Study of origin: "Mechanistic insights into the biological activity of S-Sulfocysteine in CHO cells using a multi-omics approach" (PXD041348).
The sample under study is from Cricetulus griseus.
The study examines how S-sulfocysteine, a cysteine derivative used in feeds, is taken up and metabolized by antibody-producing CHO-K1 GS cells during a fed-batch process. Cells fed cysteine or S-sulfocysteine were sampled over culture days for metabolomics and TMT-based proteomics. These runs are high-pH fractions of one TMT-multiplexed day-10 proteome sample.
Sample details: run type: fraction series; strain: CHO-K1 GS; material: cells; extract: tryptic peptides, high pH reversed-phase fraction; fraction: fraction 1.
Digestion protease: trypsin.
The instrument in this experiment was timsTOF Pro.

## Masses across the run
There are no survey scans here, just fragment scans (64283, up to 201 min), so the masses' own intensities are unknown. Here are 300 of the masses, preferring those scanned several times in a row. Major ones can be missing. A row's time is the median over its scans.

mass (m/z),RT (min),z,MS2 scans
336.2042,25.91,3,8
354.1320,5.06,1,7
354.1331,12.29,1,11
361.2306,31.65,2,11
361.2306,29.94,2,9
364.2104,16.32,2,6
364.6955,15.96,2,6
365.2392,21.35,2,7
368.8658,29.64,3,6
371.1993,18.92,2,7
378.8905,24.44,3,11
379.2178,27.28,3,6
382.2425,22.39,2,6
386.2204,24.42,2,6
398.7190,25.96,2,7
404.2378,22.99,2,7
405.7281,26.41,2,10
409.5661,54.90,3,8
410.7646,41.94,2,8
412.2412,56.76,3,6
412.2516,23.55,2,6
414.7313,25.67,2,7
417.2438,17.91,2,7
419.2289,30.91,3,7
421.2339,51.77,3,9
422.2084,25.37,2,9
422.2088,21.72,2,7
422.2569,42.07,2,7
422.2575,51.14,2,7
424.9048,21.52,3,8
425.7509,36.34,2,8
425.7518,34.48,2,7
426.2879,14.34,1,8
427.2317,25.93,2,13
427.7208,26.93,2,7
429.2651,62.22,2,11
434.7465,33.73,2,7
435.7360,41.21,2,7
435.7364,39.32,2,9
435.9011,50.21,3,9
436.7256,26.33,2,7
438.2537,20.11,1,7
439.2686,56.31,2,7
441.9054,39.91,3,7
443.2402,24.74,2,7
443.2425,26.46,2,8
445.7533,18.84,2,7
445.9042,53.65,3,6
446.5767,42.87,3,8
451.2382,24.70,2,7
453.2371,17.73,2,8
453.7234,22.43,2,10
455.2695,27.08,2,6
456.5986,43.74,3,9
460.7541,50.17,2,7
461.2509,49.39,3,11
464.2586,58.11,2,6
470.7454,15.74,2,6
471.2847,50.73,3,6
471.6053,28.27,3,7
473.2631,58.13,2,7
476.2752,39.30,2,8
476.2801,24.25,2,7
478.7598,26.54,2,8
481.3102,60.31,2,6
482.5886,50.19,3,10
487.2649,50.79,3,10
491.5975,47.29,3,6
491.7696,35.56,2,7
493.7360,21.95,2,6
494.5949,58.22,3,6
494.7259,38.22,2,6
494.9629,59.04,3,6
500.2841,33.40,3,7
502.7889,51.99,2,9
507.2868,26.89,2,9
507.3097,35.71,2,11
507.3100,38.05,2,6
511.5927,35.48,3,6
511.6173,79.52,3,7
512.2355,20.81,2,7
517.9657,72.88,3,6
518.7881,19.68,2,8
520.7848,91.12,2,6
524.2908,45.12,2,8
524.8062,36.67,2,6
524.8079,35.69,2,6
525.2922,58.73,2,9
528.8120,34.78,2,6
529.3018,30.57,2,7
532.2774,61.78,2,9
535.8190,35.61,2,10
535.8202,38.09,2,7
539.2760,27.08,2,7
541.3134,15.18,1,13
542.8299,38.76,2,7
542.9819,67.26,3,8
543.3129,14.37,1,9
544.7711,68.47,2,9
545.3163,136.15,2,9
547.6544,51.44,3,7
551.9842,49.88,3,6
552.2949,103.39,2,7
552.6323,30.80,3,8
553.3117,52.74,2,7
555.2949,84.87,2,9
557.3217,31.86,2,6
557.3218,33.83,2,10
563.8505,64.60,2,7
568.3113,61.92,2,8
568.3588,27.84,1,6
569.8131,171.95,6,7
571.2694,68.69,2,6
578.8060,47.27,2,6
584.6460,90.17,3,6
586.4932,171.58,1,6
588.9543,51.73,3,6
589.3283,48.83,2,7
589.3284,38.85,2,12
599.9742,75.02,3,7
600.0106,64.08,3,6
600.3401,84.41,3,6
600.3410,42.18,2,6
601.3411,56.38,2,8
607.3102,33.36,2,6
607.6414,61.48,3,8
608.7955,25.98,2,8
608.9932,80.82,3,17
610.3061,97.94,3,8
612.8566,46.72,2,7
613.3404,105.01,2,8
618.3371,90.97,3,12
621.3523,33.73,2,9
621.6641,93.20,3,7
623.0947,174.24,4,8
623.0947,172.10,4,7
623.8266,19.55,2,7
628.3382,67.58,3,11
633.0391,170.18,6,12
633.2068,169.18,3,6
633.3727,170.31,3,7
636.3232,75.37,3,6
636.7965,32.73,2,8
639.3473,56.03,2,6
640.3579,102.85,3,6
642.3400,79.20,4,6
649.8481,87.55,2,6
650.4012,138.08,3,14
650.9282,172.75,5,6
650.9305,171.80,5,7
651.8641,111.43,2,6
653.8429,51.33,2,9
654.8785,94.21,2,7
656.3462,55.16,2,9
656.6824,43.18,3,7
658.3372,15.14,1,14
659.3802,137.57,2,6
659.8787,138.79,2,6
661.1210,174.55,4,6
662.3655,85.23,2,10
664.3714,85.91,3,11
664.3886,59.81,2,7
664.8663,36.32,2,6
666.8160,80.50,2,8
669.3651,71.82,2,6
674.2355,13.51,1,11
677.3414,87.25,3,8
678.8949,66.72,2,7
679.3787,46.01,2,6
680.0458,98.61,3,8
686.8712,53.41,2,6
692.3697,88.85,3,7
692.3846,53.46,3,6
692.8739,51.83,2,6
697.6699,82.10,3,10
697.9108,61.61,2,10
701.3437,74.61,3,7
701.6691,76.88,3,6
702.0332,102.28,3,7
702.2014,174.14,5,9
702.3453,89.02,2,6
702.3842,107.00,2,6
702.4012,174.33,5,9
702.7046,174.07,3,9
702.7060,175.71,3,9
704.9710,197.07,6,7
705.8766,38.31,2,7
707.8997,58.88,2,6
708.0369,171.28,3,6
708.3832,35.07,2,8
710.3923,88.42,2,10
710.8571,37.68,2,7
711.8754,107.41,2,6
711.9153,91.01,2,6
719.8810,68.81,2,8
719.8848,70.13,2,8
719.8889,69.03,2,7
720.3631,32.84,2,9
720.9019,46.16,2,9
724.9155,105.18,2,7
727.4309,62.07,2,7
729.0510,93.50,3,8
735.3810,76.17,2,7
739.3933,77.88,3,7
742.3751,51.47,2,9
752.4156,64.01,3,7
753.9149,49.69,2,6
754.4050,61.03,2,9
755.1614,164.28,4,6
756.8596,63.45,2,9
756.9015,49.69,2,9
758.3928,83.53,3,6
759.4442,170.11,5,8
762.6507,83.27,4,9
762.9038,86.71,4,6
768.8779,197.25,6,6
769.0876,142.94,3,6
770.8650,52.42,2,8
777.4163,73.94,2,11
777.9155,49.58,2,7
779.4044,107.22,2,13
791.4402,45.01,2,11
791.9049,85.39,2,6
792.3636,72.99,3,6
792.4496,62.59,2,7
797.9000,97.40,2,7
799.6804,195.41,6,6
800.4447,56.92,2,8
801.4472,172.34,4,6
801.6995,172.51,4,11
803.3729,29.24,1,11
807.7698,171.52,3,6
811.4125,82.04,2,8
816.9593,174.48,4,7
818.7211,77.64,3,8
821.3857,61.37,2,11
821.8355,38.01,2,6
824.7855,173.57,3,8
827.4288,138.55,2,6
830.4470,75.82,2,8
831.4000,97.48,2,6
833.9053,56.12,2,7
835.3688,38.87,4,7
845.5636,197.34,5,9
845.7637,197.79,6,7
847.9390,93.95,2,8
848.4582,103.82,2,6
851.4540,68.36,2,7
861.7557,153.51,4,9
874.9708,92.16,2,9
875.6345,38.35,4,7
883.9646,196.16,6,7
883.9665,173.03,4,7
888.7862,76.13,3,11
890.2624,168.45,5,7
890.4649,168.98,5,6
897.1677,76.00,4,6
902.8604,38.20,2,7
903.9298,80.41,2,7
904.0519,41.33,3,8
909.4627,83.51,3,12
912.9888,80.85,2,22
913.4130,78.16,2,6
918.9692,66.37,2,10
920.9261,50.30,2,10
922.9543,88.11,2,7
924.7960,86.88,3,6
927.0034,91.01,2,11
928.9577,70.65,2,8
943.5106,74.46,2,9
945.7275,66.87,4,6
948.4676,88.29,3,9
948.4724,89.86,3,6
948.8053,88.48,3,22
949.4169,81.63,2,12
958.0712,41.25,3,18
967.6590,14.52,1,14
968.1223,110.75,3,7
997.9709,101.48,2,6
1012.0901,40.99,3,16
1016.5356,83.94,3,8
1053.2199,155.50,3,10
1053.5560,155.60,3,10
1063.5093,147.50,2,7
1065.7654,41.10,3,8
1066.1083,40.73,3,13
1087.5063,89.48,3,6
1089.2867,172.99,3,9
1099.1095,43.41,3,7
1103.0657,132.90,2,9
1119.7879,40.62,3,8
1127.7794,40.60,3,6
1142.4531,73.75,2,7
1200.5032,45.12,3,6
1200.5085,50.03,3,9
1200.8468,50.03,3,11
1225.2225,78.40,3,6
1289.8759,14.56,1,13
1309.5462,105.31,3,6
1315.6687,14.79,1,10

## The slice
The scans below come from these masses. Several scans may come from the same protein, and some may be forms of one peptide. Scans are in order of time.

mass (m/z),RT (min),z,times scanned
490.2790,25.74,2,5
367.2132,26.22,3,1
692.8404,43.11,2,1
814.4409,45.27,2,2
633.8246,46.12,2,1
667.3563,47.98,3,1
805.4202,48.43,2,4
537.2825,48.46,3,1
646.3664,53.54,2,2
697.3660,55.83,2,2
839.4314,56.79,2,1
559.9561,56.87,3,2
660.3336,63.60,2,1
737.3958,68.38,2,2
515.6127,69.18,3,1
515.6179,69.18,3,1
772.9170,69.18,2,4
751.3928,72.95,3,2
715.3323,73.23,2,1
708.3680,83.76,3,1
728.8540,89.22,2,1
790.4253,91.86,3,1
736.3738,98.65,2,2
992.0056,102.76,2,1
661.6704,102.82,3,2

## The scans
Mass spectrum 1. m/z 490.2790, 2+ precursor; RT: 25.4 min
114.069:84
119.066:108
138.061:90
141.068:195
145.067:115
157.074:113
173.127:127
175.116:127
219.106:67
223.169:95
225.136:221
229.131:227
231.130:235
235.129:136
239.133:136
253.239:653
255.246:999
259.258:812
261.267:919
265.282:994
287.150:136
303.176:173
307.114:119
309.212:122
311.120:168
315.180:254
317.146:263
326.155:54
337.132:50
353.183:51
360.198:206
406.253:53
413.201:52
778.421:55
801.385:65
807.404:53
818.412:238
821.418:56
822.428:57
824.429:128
Call: no reliable match

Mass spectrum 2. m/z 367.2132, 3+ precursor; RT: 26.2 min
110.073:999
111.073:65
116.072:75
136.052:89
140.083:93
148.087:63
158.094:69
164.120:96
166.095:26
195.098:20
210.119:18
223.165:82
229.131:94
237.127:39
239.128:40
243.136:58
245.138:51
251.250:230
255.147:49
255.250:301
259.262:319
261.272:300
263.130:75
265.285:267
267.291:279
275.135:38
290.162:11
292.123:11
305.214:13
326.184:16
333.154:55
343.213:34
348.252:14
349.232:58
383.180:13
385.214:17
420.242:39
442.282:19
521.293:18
Call: [TMTpro]-DTHVAPR (very weak, 30%); or other (moderate, 70%)
From: Ubiquitin carboxyl-terminal hydrolase (H671_4g12611, A0A061I3Y1), if the peptide is right
Peaks accounted for:
110.07  imm(H)
158.09  y1-17
255.15  y2-17
420.24  b1
343.21  y3
442.28  y4
521.29  b2
326.18  y3-17
305.21  tag ion

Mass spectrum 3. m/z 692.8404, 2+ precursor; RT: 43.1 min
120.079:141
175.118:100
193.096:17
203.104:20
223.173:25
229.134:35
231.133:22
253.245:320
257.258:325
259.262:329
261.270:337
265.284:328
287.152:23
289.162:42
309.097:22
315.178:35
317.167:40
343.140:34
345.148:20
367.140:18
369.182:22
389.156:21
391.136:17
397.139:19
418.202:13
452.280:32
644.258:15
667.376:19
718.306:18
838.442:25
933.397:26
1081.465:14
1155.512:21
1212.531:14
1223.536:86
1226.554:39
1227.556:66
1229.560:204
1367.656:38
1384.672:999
Call: [TMTpro]-FAGSGNEENR (strong, 90%)
From: NHL repeat-containing protein 2 (Nhlrc2, A0A8C2QI68)
Peaks accounted for:
1384.67  precursor
120.08  imm(F)
175.12  y1
289.16  y2
452.28  b1
933.40  y9
838.44  b6
667.38  b4
718.31  y6
644.26  y5-17
418.20  y3

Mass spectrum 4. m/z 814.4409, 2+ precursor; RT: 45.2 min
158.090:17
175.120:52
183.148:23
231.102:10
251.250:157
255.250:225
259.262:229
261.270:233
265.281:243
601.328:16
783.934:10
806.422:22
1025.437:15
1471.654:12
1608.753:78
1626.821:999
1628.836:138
Call: [TMTpro]-TAAEENQEK[TMTpro] (weak, 60%); or other (weak, 40%)
From: WASH complex subunit 4 (Washc4, A0A8C2LGZ2), if the peptide is right
Peaks accounted for:
806.42  b5

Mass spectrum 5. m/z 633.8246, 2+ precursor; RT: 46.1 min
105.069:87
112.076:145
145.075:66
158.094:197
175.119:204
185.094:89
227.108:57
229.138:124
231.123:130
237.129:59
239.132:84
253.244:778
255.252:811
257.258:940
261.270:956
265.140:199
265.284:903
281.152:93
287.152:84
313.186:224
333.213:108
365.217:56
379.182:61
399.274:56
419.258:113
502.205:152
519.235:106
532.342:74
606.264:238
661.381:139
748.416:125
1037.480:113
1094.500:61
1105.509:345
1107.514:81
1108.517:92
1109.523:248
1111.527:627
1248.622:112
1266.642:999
Call: [TMTpro]-NLESPSC[Carbamidomethyl]R (strong, 90%)
From: Adenylate kinase 2, mitochondrial (Ak2, A0A9J7FF76)
Peaks accounted for:
1266.64  precursor
606.26  y5
175.12  y1
158.09  y1-17
502.21  y4-17
661.38  b3
748.42  b4
419.26  b1
519.24  y4
532.34  b2

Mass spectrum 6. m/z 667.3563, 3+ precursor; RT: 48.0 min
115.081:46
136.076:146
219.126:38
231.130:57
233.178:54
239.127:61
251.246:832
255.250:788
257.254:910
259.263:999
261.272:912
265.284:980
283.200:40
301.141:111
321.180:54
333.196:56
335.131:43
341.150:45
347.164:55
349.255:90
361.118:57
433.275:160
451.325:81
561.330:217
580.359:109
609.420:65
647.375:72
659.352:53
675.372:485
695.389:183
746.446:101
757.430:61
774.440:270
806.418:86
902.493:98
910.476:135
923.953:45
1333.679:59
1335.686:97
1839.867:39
Call: [TMTpro]-QQNVQSTSQDEK[TMTpro] (very strong, 99%)
From: WASH complex subunit 4 (Washc4, A0A8C2LGZ2)
Peaks accounted for:
675.37  b3
774.44  b4
561.33  b2
695.39  y3
433.28  b1
910.48  y5
580.36  y2
746.45  a4
902.49  b5
806.42  y4-17
451.33  y1
647.38  a3

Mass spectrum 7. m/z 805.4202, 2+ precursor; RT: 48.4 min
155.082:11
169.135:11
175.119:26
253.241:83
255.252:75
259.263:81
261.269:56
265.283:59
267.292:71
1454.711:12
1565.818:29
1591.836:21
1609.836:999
Call: [TMTpro]-ETTTSGPVGATER (weak, 60%); or other (weak, 40%)
From: tRNA (cytosine(34)-C(5))-methyltransferase (Nsun2, A0A8C2LF44), if the peptide is right
Peaks accounted for:
1609.84  precursor
175.12  y1

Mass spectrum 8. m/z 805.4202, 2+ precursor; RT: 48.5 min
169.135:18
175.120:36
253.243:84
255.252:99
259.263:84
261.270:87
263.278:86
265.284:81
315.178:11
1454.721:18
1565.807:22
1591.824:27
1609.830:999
Call: [TMTpro]-ETTTSGPVGATER (weak, 60%); or other (weak, 40%)
From: tRNA (cytosine(34)-C(5))-methyltransferase (Nsun2, A0A8C2LF44), if the peptide is right
Peaks accounted for:
1609.83  precursor
175.12  y1

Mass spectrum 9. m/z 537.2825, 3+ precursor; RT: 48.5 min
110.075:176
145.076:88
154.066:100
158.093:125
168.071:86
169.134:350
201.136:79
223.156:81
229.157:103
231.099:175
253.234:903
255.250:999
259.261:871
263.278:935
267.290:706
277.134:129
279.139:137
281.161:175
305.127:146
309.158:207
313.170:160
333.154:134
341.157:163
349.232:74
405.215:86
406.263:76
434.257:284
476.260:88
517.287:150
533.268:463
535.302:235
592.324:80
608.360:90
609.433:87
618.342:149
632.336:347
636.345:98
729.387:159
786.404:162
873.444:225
Call: [TMTpro]-ETTTSGPVGATER (very strong, 99%)
From: tRNA (cytosine(34)-C(5))-methyltransferase (Nsun2, A0A8C2LF44)
Peaks accounted for:
533.27  y5
632.34  y6
434.26  b1
535.30  b2
873.44  y9
786.40  y8
729.39  y7
517.29  b2-18
618.34  b3-18
158.09  y1-17
636.35  b3
608.36  a3
405.22  y3
406.26  a1

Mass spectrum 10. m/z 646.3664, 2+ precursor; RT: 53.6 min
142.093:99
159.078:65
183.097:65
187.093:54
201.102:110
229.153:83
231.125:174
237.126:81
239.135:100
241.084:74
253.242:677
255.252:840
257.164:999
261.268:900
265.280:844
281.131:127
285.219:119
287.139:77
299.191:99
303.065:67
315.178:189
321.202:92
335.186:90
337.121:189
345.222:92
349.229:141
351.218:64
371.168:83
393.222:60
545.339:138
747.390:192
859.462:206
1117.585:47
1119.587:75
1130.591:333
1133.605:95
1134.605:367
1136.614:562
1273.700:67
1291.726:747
Call: [TMTpro]-QGQELSAVR (strong, 90%)
From: UBX domain-containing protein 1 (LOC113830638, A0A061IF88)
Peaks accounted for:
257.16  y2-17
1291.73  precursor
859.46  y8
747.39  b4
545.34  y5
345.22  y3

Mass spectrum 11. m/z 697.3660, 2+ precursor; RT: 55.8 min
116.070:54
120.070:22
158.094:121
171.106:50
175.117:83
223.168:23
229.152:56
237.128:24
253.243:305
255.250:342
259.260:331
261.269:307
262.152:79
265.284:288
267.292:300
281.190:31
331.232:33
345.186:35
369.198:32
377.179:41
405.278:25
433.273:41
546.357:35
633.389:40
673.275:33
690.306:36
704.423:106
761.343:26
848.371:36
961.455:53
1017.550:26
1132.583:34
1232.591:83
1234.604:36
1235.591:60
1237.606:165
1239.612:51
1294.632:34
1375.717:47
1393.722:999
Call: [TMTpro]-QLSAPTDDSR (very strong, 99%)
From: Cysteine--tRNA ligase, cytoplasmic (Cars1, A0A8C2MNF9)
Peaks accounted for:
1393.72  precursor
158.09  y1-17
704.42  b4
175.12  y1
262.15  y2
961.46  y9
377.18  y3
433.27  b1
633.39  b3
690.31  y6
848.37  y8
546.36  b2
1132.58  b8
673.28  y6-17
761.34  y7
1017.55  b7
405.28  a1

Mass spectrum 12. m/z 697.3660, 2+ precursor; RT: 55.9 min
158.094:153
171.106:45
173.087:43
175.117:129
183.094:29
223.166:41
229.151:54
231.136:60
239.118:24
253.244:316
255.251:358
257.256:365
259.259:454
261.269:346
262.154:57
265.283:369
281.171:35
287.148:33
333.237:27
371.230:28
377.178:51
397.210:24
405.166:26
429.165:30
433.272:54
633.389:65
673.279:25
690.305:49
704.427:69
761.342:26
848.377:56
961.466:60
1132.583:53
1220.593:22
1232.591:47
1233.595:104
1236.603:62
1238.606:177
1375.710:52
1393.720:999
The same precursor as scan 11 and at about the same time. Shared peaks include that scan's b8, y1, y2, y3, y6, y7, y8 and y9.
Call: [TMTpro]-QLSAPTDDSR (very strong, 99%)
From: Cysteine--tRNA ligase, cytoplasmic (Cars1, A0A8C2MNF9)
Peaks accounted for:
1393.72  precursor
158.09  y1-17
175.12  y1
704.43  b4
633.39  b3
961.47  y9
262.15  y2
848.38  y8
433.27  b1
1132.58  b8
377.18  y3
690.31  y6
761.34  y7
673.28  y6-17

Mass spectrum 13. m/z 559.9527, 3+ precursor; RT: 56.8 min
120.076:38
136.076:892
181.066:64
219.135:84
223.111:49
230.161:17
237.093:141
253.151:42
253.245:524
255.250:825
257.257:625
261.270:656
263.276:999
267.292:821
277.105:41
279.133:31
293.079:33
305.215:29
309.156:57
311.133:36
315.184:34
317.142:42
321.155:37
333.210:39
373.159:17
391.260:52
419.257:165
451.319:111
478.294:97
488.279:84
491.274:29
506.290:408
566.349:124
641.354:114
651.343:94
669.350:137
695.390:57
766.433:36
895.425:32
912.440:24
Call: [TMTpro]-NSYQDAEDK[TMTpro] (strong, 90%)
From: Caldesmon 1 (A0A8C2LVJ0)
Peaks accounted for:
136.08  imm(Y)
506.29  b2
419.26  b1
669.35  b3
566.35  y2
641.35  a3
451.32  y1
478.29  a2
651.34  b3-18
488.28  b2-18
695.39  y3
391.26  a1
766.43  y4
895.43  b5-17
305.22  tag ion
912.44  b5

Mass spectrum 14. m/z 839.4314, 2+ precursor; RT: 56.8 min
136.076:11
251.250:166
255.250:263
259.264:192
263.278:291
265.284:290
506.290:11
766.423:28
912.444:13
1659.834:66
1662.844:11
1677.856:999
The same neutral mass as scan 13, in a different charge state and at about the same time. The peaks in common include that scan's b2, b5 and y4.
Call: [TMTpro]-NSYQDAEDK[TMTpro] (strong, 90%)
From: Caldesmon 1 (A0A8C2LVJ0)
Peaks accounted for:
1677.86  precursor
766.42  y4
912.44  b5
506.29  b2
136.08  imm(Y)

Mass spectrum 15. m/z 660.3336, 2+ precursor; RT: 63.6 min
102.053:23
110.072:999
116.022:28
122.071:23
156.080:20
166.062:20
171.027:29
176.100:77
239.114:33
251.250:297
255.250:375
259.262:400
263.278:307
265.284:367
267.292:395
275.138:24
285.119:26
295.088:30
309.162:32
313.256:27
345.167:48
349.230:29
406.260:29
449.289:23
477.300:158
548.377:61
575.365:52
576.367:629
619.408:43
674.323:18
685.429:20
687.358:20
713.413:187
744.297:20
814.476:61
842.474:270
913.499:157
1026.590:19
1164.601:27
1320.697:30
Call: [TMTpro]-TAVHEALC[Carbamidomethyl]D (very strong, 99%)
From: Cysteine--tRNA ligase, cytoplasmic (Cars1, A0A8C2MNF9)
Peaks accounted for:
110.07  imm(H)
576.37  b3
842.47  b5
713.41  b4
477.30  b2
913.50  b6
548.38  a3
814.48  a5
406.26  b1
685.43  a4
744.30  y6
1026.59  b7

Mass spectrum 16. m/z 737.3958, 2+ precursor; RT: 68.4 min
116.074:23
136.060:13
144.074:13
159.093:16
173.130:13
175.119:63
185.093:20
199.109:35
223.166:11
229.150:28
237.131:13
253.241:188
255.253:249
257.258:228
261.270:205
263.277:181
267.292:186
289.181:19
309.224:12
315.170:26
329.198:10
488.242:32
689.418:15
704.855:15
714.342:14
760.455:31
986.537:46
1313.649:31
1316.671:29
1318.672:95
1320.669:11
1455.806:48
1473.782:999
Call: [TMTpro]-PSSLAPEPESR (moderate, 80%); or other (very weak, 20%)
From: Adenylate kinase 2, mitochondrial (Ak2, A0A9J7FF76), if the peptide is right
Peaks accounted for:
1473.78  precursor
175.12  y1
986.54  b7
488.24  y4
760.46  b5
689.42  b4
714.34  y6

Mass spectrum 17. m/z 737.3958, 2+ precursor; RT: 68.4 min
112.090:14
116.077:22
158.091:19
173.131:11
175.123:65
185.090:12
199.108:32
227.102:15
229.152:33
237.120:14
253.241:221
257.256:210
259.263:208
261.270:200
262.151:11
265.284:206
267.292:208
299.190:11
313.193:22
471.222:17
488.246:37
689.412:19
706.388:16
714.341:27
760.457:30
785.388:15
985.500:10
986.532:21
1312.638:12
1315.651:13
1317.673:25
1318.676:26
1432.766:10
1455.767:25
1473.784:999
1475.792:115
Call: [TMTpro]-PSSLAPEPESR (strong, 90%)
From: Adenylate kinase 2, mitochondrial (Ak2, A0A9J7FF76)
Peaks accounted for:
1473.78  precursor
488.25  y4
760.46  b5
714.34  y6
986.53  b7
689.41  b4
158.09  y1-17
471.22  y4-17
785.39  y7
262.15  y2
985.50  y9

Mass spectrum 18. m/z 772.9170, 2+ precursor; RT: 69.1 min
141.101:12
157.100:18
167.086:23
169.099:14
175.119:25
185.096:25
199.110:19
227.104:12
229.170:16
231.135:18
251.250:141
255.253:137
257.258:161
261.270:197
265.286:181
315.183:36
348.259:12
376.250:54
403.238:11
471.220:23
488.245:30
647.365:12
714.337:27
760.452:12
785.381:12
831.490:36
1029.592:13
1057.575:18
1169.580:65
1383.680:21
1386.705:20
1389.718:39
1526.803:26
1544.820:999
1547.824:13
Against scan 17, the neutral mass is about 71.04 Da heavier. Shared peaks include that scan's y4, y6 and y7. Moved by the same mass: that scan's b4 to 760.45 (b5 here), b5 to 831.49 (b6 here), b7 to 1057.58 (b8 here).
Call: [TMTpro]-APSSLAPEPESR (strong, 90%)
From: Adenylate kinase 2, mitochondrial (Ak2, A0A9J7FF76)
Peaks accounted for:
1544.82  precursor
1169.58  y11
376.25  b1
831.49  b6
488.25  y4
714.34  y6
175.12  y1
471.22  y4-17
1057.58  b8
1029.59  a8
785.38  y7
760.45  b5
647.37  b4
348.26  a1

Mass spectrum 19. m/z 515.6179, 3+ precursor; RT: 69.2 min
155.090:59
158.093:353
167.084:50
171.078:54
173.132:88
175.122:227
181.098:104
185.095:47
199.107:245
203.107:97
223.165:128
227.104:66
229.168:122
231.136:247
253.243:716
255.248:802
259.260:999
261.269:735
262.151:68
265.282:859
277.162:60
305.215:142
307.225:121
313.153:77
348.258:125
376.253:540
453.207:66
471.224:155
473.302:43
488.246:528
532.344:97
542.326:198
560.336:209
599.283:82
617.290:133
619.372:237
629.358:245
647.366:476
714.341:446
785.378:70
Same neutral mass as scan 18, at another charge and at about the same time. Shared peaks include scan 18's b1, b4, y4, y6 and y7.
Call: [TMTpro]-APSSLAPEPESR (strong, 90%)
From: Adenylate kinase 2, mitochondrial (Ak2, A0A9J7FF76)
Peaks accounted for:
376.25  b1
488.25  y4
647.37  b4
714.34  y6
158.09  y1-17
629.36  b4-18
619.37  a4
560.34  b3
542.33  b3-18
471.22  y4-17
305.22  tag ion
617.29  y5
348.26  a1
532.34  a3
599.28  y5-18
785.38  y7
262.15  y2
473.30  b2

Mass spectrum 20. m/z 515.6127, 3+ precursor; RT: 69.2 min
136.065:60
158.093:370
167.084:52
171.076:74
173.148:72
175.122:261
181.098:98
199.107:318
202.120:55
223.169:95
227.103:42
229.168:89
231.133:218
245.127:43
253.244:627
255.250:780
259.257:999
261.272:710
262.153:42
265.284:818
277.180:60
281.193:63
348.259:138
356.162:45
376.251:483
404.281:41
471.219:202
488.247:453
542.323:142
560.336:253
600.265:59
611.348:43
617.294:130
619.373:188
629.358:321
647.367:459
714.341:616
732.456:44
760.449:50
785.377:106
Same neutral mass as scan 18, in a different charge state and at about the same time. Recurring here: that scan's b1, b4, b5, y1, y4, y6 and y7.
Call: [TMTpro]-APSSLAPEPESR (very strong, 99%)
From: Adenylate kinase 2, mitochondrial (Ak2, A0A9J7FF76)
Peaks accounted for:
714.34  y6
376.25  b1
647.37  b4
488.25  y4
158.09  y1-17
629.36  b4-18
199.11  int(PE-28)
175.12  y1
560.34  b3
471.22  y4-17
619.37  a4
542.32  b3-18
348.26  a1
617.29  y5
785.38  y7
600.27  y5-17
760.45  b5
732.46  a5
245.13  y2-17
227.10  int(PE)
262.15  y2

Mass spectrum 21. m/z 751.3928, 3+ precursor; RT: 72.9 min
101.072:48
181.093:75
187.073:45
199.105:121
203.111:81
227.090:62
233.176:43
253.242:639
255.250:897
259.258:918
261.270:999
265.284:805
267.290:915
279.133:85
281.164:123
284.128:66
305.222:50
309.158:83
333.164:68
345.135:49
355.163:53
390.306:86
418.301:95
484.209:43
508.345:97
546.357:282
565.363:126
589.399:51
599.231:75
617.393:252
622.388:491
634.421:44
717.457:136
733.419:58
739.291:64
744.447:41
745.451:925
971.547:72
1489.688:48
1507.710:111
Call: [TMTpro]-LQAQPEGAEDGTEGGGK[TMTpro] (very strong, 99%)
From: tRNA (cytosine(34)-C(5))-methyltransferase (Nsun2, A0A8C2LF44)
Peaks accounted for:
745.45  b4
622.39  y4
546.36  b2
617.39  b3
717.46  a4
565.36  y3
1507.71  y13
508.35  y2
418.30  b1
390.31  a1
599.23  int(PEGAED)
971.55  b6
733.42  y5-18
355.16  int(QPE)
589.40  a3
1489.69  y13-18
101.07  imm(Q)

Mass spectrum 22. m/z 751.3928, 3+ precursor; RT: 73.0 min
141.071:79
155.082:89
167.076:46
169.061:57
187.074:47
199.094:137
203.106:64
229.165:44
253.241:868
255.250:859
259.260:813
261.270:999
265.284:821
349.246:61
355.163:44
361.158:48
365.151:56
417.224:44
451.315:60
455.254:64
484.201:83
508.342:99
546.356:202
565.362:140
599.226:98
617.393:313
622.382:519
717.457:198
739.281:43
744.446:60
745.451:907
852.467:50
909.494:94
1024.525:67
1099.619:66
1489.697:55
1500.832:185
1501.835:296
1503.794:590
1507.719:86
The same precursor as scan 21 and at about the same time. Shared peaks include scan 21's b2, b3, b4, y2, y3, y4 and y13.
Call: [TMTpro]-LQAQPEGAEDGTEGGGK[TMTpro] (very strong, 99%)
From: tRNA (cytosine(34)-C(5))-methyltransferase (Nsun2, A0A8C2LF44)
Peaks accounted for:
745.45  b4
622.38  y4
617.39  b3
546.36  b2
717.46  a4
565.36  y3
508.34  y2
599.23  int(PEGAED)
909.49  y7
1507.72  y13
484.20  int(PEGAE)
1024.53  y8
455.25  y7^2
451.32  y1
1489.70  y13-18
852.47  y6
355.16  int(QPE)

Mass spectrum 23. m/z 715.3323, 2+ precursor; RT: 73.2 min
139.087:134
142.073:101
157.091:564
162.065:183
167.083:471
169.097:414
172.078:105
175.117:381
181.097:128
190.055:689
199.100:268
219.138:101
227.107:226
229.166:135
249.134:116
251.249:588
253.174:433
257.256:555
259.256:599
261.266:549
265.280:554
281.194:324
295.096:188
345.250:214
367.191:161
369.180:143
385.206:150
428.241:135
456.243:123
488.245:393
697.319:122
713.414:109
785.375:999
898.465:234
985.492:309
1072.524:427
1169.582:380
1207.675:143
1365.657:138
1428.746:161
Relative to scan 17, this peptide measures about 44.13 Da lighter. Shared peaks include scan 17's y4, y7 and y9.
Call: [Acetyl]-M[Oxidation]APSSLAPEPESR (very strong, 99%)
From: Adenylate kinase 2, mitochondrial (Ak2, A0A9J7FF76)
Peaks accounted for:
785.38  y7
190.06  b1
1072.52  y10
488.25  y4
175.12  y1
1169.58  y11
985.49  y9
898.47  y8
385.21  int(PSSL)
456.24  int(PSSLA)
697.32  y6-17

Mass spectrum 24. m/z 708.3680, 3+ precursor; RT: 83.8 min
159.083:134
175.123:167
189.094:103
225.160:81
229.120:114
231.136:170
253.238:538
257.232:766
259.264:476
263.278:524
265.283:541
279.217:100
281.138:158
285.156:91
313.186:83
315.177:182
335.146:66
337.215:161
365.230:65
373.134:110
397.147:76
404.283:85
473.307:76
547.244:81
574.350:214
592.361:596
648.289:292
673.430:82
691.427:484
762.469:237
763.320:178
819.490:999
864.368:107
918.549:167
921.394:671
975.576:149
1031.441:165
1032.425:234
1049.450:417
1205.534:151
Call: [TMTpro]-VSTVAGVGVQGTDTEGGER (very strong, 99%)
From: NHL repeat-containing protein 2 (Nhlrc2, A0A8C2QI68)
Peaks accounted for:
819.49  b6
921.39  y9
592.36  b3
691.43  b4
1049.45  y10
648.29  y6
762.47  b5
1032.43  y10-17
574.35  b3-18
763.32  y7
918.55  b7
1031.44  y10-18
1205.53  y12
975.58  b8
373.13  int(EGGE)
864.37  y8
285.16  int(GVQ)
404.28  b1
313.19  int(GVGV)
673.43  b4-18
547.24  y5
473.31  b2-18

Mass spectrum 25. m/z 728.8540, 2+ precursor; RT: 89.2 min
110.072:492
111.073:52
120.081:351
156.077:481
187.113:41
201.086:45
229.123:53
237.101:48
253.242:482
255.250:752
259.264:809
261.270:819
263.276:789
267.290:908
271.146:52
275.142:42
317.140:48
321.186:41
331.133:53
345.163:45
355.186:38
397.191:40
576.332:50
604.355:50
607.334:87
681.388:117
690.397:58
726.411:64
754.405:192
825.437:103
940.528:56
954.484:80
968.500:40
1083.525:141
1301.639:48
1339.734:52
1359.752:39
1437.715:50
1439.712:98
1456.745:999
Call: [TMTpro]-NSTFAEEFAH (very strong, 99%)
From: WASH complex subunit 4 (Washc4, A0A8C2LGZ2)
Peaks accounted for:
110.07  imm(H)
156.08  y1
120.08  imm(F)
754.41  b4
1083.53  b7
825.44  b5
607.33  b3
954.48  b6
726.41  a4
1301.64  b9

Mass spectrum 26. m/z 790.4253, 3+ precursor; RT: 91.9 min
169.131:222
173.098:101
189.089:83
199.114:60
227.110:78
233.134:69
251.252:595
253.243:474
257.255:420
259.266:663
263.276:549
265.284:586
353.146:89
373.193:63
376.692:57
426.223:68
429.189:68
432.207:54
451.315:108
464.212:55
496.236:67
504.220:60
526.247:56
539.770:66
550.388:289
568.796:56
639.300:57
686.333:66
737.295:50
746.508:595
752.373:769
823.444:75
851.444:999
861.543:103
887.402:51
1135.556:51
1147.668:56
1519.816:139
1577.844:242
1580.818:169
Call: [TMTpro]-TSSGDVPEGSVSTDPVVK[TMTpro] (strong, 90%)
From: WASH complex subunit 4 (Washc4, A0A8C2LGZ2)
Peaks accounted for:
851.44  b6
752.37  b5
746.51  y4
550.39  y2
451.32  y1
861.54  y5
823.44  a6

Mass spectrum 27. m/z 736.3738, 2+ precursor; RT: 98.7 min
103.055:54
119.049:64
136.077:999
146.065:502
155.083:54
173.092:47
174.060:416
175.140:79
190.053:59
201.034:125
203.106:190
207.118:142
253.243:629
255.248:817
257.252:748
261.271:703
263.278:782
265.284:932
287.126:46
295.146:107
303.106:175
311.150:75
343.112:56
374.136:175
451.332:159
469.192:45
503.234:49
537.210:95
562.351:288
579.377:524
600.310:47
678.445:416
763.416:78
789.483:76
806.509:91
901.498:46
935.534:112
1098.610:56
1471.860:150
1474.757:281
Call: [Acetyl]-MEAYEQVQK[TMTpro] (very strong, 99%)
From: Protein FAM32A (Fam32a, A0A9J7F8E4)
Peaks accounted for:
136.08  imm(Y)
579.38  y2
146.07  a1
678.45  y3
174.06  b1
562.35  y2-17
303.11  b2
374.14  b3
935.53  y5
537.21  b4
806.51  y4
789.48  y4-17
1098.61  y6

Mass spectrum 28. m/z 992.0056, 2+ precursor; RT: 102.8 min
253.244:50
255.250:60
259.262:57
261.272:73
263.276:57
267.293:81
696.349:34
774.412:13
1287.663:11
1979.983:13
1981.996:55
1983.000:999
Call: [TMTpro]-EFDPTVTDASLSGPSR (weak, 60%); or other (weak, 40%)
From: Caldesmon 1 (A0A8C2LVJ0), if the peptide is right
Peaks accounted for:
1983.00  precursor
696.35  b3
774.41  y8
1287.66  y13

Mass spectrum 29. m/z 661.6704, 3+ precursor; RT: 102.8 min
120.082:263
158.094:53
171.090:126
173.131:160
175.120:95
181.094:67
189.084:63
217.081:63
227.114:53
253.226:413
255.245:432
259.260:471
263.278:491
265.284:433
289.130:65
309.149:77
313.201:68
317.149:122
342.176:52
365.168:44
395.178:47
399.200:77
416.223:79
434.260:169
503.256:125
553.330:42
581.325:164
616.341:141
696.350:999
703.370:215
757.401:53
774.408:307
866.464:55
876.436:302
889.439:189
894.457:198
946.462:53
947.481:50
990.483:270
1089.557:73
Call: [TMTpro]-EFDPTVTDASLSGPSR (very strong, 99%)
From: Caldesmon 1 (A0A8C2LVJ0)
Peaks accounted for:
696.35  b3
774.41  y8
876.44  b5-18
990.48  y10
120.08  imm(F)
703.37  y7
894.46  b5
889.44  y9
434.26  b1
581.33  b2
616.34  y6
503.26  y5
175.12  y1
416.22  y4
399.20  y4-17
1089.56  y11
217.08  int(TD)
158.09  y1-17
342.18  y3-17
553.33  a2

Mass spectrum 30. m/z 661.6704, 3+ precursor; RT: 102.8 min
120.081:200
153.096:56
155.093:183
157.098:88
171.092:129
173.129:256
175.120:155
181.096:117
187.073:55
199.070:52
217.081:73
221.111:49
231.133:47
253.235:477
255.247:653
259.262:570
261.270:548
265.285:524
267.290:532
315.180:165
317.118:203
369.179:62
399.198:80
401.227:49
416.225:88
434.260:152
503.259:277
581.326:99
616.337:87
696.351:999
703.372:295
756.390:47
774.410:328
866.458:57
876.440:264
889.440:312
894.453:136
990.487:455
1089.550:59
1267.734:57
Same precursor as scan 29 and at about the same time. The peaks in common include that scan's y4, y5, y6, y7, y8, y9, y10 and y11.
Call: [TMTpro]-EFDPTVTDASLSGPSR (very strong, 99%)
From: Caldesmon 1 (A0A8C2LVJ0)
Peaks accounted for:
696.35  b3
990.49  y10
774.41  y8
889.44  y9
703.37  y7
503.26  y5
876.44  b5-18
120.08  imm(F)
175.12  y1
434.26  b1
894.45  b5
581.33  b2
416.23  y4
616.34  y6
399.20  y4-17
217.08  int(TD)
1089.55  y11
866.46  a5
187.07  int(DA)
199.07  int(TD-18)
756.39  y8-18

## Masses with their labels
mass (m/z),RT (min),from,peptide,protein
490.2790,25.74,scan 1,no label,-
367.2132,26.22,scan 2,[TMTpro]-DTHVAPR (only a guess),"Ubiquitin carboxyl-terminal hydrolase (A0A061I3Y1), if the peptide is right"
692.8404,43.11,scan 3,[TMTpro]-FAGSGNEENR,Nhlrc2
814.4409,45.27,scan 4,[TMTpro]-TAAEENQEK[TMTpro] (uncertain),"Washc4, if the peptide is right"
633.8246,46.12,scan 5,[TMTpro]-NLESPSC[Carbamidomethyl]R,Ak2
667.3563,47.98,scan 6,[TMTpro]-QQNVQSTSQDEK[TMTpro],Washc4
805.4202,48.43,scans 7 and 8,[TMTpro]-ETTTSGPVGATER (uncertain),"Nsun2, if the peptide is right"
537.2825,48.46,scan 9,[TMTpro]-ETTTSGPVGATER,Nsun2
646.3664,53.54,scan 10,[TMTpro]-QGQELSAVR,UBX domain-containing protein 1 (A0A061IF88)
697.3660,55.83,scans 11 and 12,[TMTpro]-QLSAPTDDSR,Cars1
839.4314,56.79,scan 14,[TMTpro]-NSYQDAEDK[TMTpro],Caldesmon 1 (A0A8C2LVJ0)
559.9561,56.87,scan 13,[TMTpro]-NSYQDAEDK[TMTpro],Caldesmon 1 (A0A8C2LVJ0)
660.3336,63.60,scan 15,[TMTpro]-TAVHEALC[Carbamidomethyl]D,Cars1
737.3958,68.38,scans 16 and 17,[TMTpro]-PSSLAPEPESR,Ak2
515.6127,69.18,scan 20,[TMTpro]-APSSLAPEPESR,Ak2
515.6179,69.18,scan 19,[TMTpro]-APSSLAPEPESR,Ak2
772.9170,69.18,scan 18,[TMTpro]-APSSLAPEPESR,Ak2
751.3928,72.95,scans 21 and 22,[TMTpro]-LQAQPEGAEDGTEGGGK[TMTpro],Nsun2
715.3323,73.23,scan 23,[Acetyl]-M[Oxidation]APSSLAPEPESR,Ak2
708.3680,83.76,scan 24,[TMTpro]-VSTVAGVGVQGTDTEGGER,Nhlrc2
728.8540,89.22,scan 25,[TMTpro]-NSTFAEEFAH,Washc4
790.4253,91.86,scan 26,[TMTpro]-TSSGDVPEGSVSTDPVVK[TMTpro],Washc4
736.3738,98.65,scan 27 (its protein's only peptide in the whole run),[Acetyl]-MEAYEQVQK[TMTpro],Fam32a (rests on one peptide)
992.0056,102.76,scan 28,[TMTpro]-EFDPTVTDASLSGPSR (uncertain),"Caldesmon 1 (A0A8C2LVJ0), if the peptide is right"
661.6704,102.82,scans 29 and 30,[TMTpro]-EFDPTVTDASLSGPSR,Caldesmon 1 (A0A8C2LVJ0)

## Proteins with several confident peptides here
- Scans 3 and 24: 2 peptides of NHL repeat-containing protein 2 (Nhlrc2, A0A8C2QI68). These scans cover residues 311-329 and 390-399 of its 725 residues.
- Scans 5, 17, 18, 19, 20 and 23: 4 peptides of Adenylate kinase 2, mitochondrial (Ak2, A0A9J7FF76). These scans cover residues 1-13 and 86-93 of its 239 residues. Scan 16 may belong here too.
- Scans 6, 25 and 26: 3 peptides of WASH complex subunit 4 (Washc4, A0A8C2LGZ2). These scans cover residues 281-290, 1091-1102 and 1157-1174 of its 1174 residues. Scan 4 may belong here too.
- Scans 9, 21 and 22: 2 peptides of tRNA (cytosine(34)-C(5))-methyltransferase (Nsun2, A0A8C2LF44). These scans cover residues 10-26 and 449-461 of its 754 residues. Scans 7 and 8 may belong here too.
- Scans 11, 12 and 15: 2 peptides of Cysteine--tRNA ligase, cytoplasmic (Cars1, A0A8C2MNF9). These scans cover residues 53-62 and 582-590 of its 831 residues.
- Scans 13, 14, 29 and 30: 2 peptides of Caldesmon 1 (A0A8C2LVJ0). These scans cover residues 120-135 and 175-183 of its 764 residues. Scan 28 may belong here too.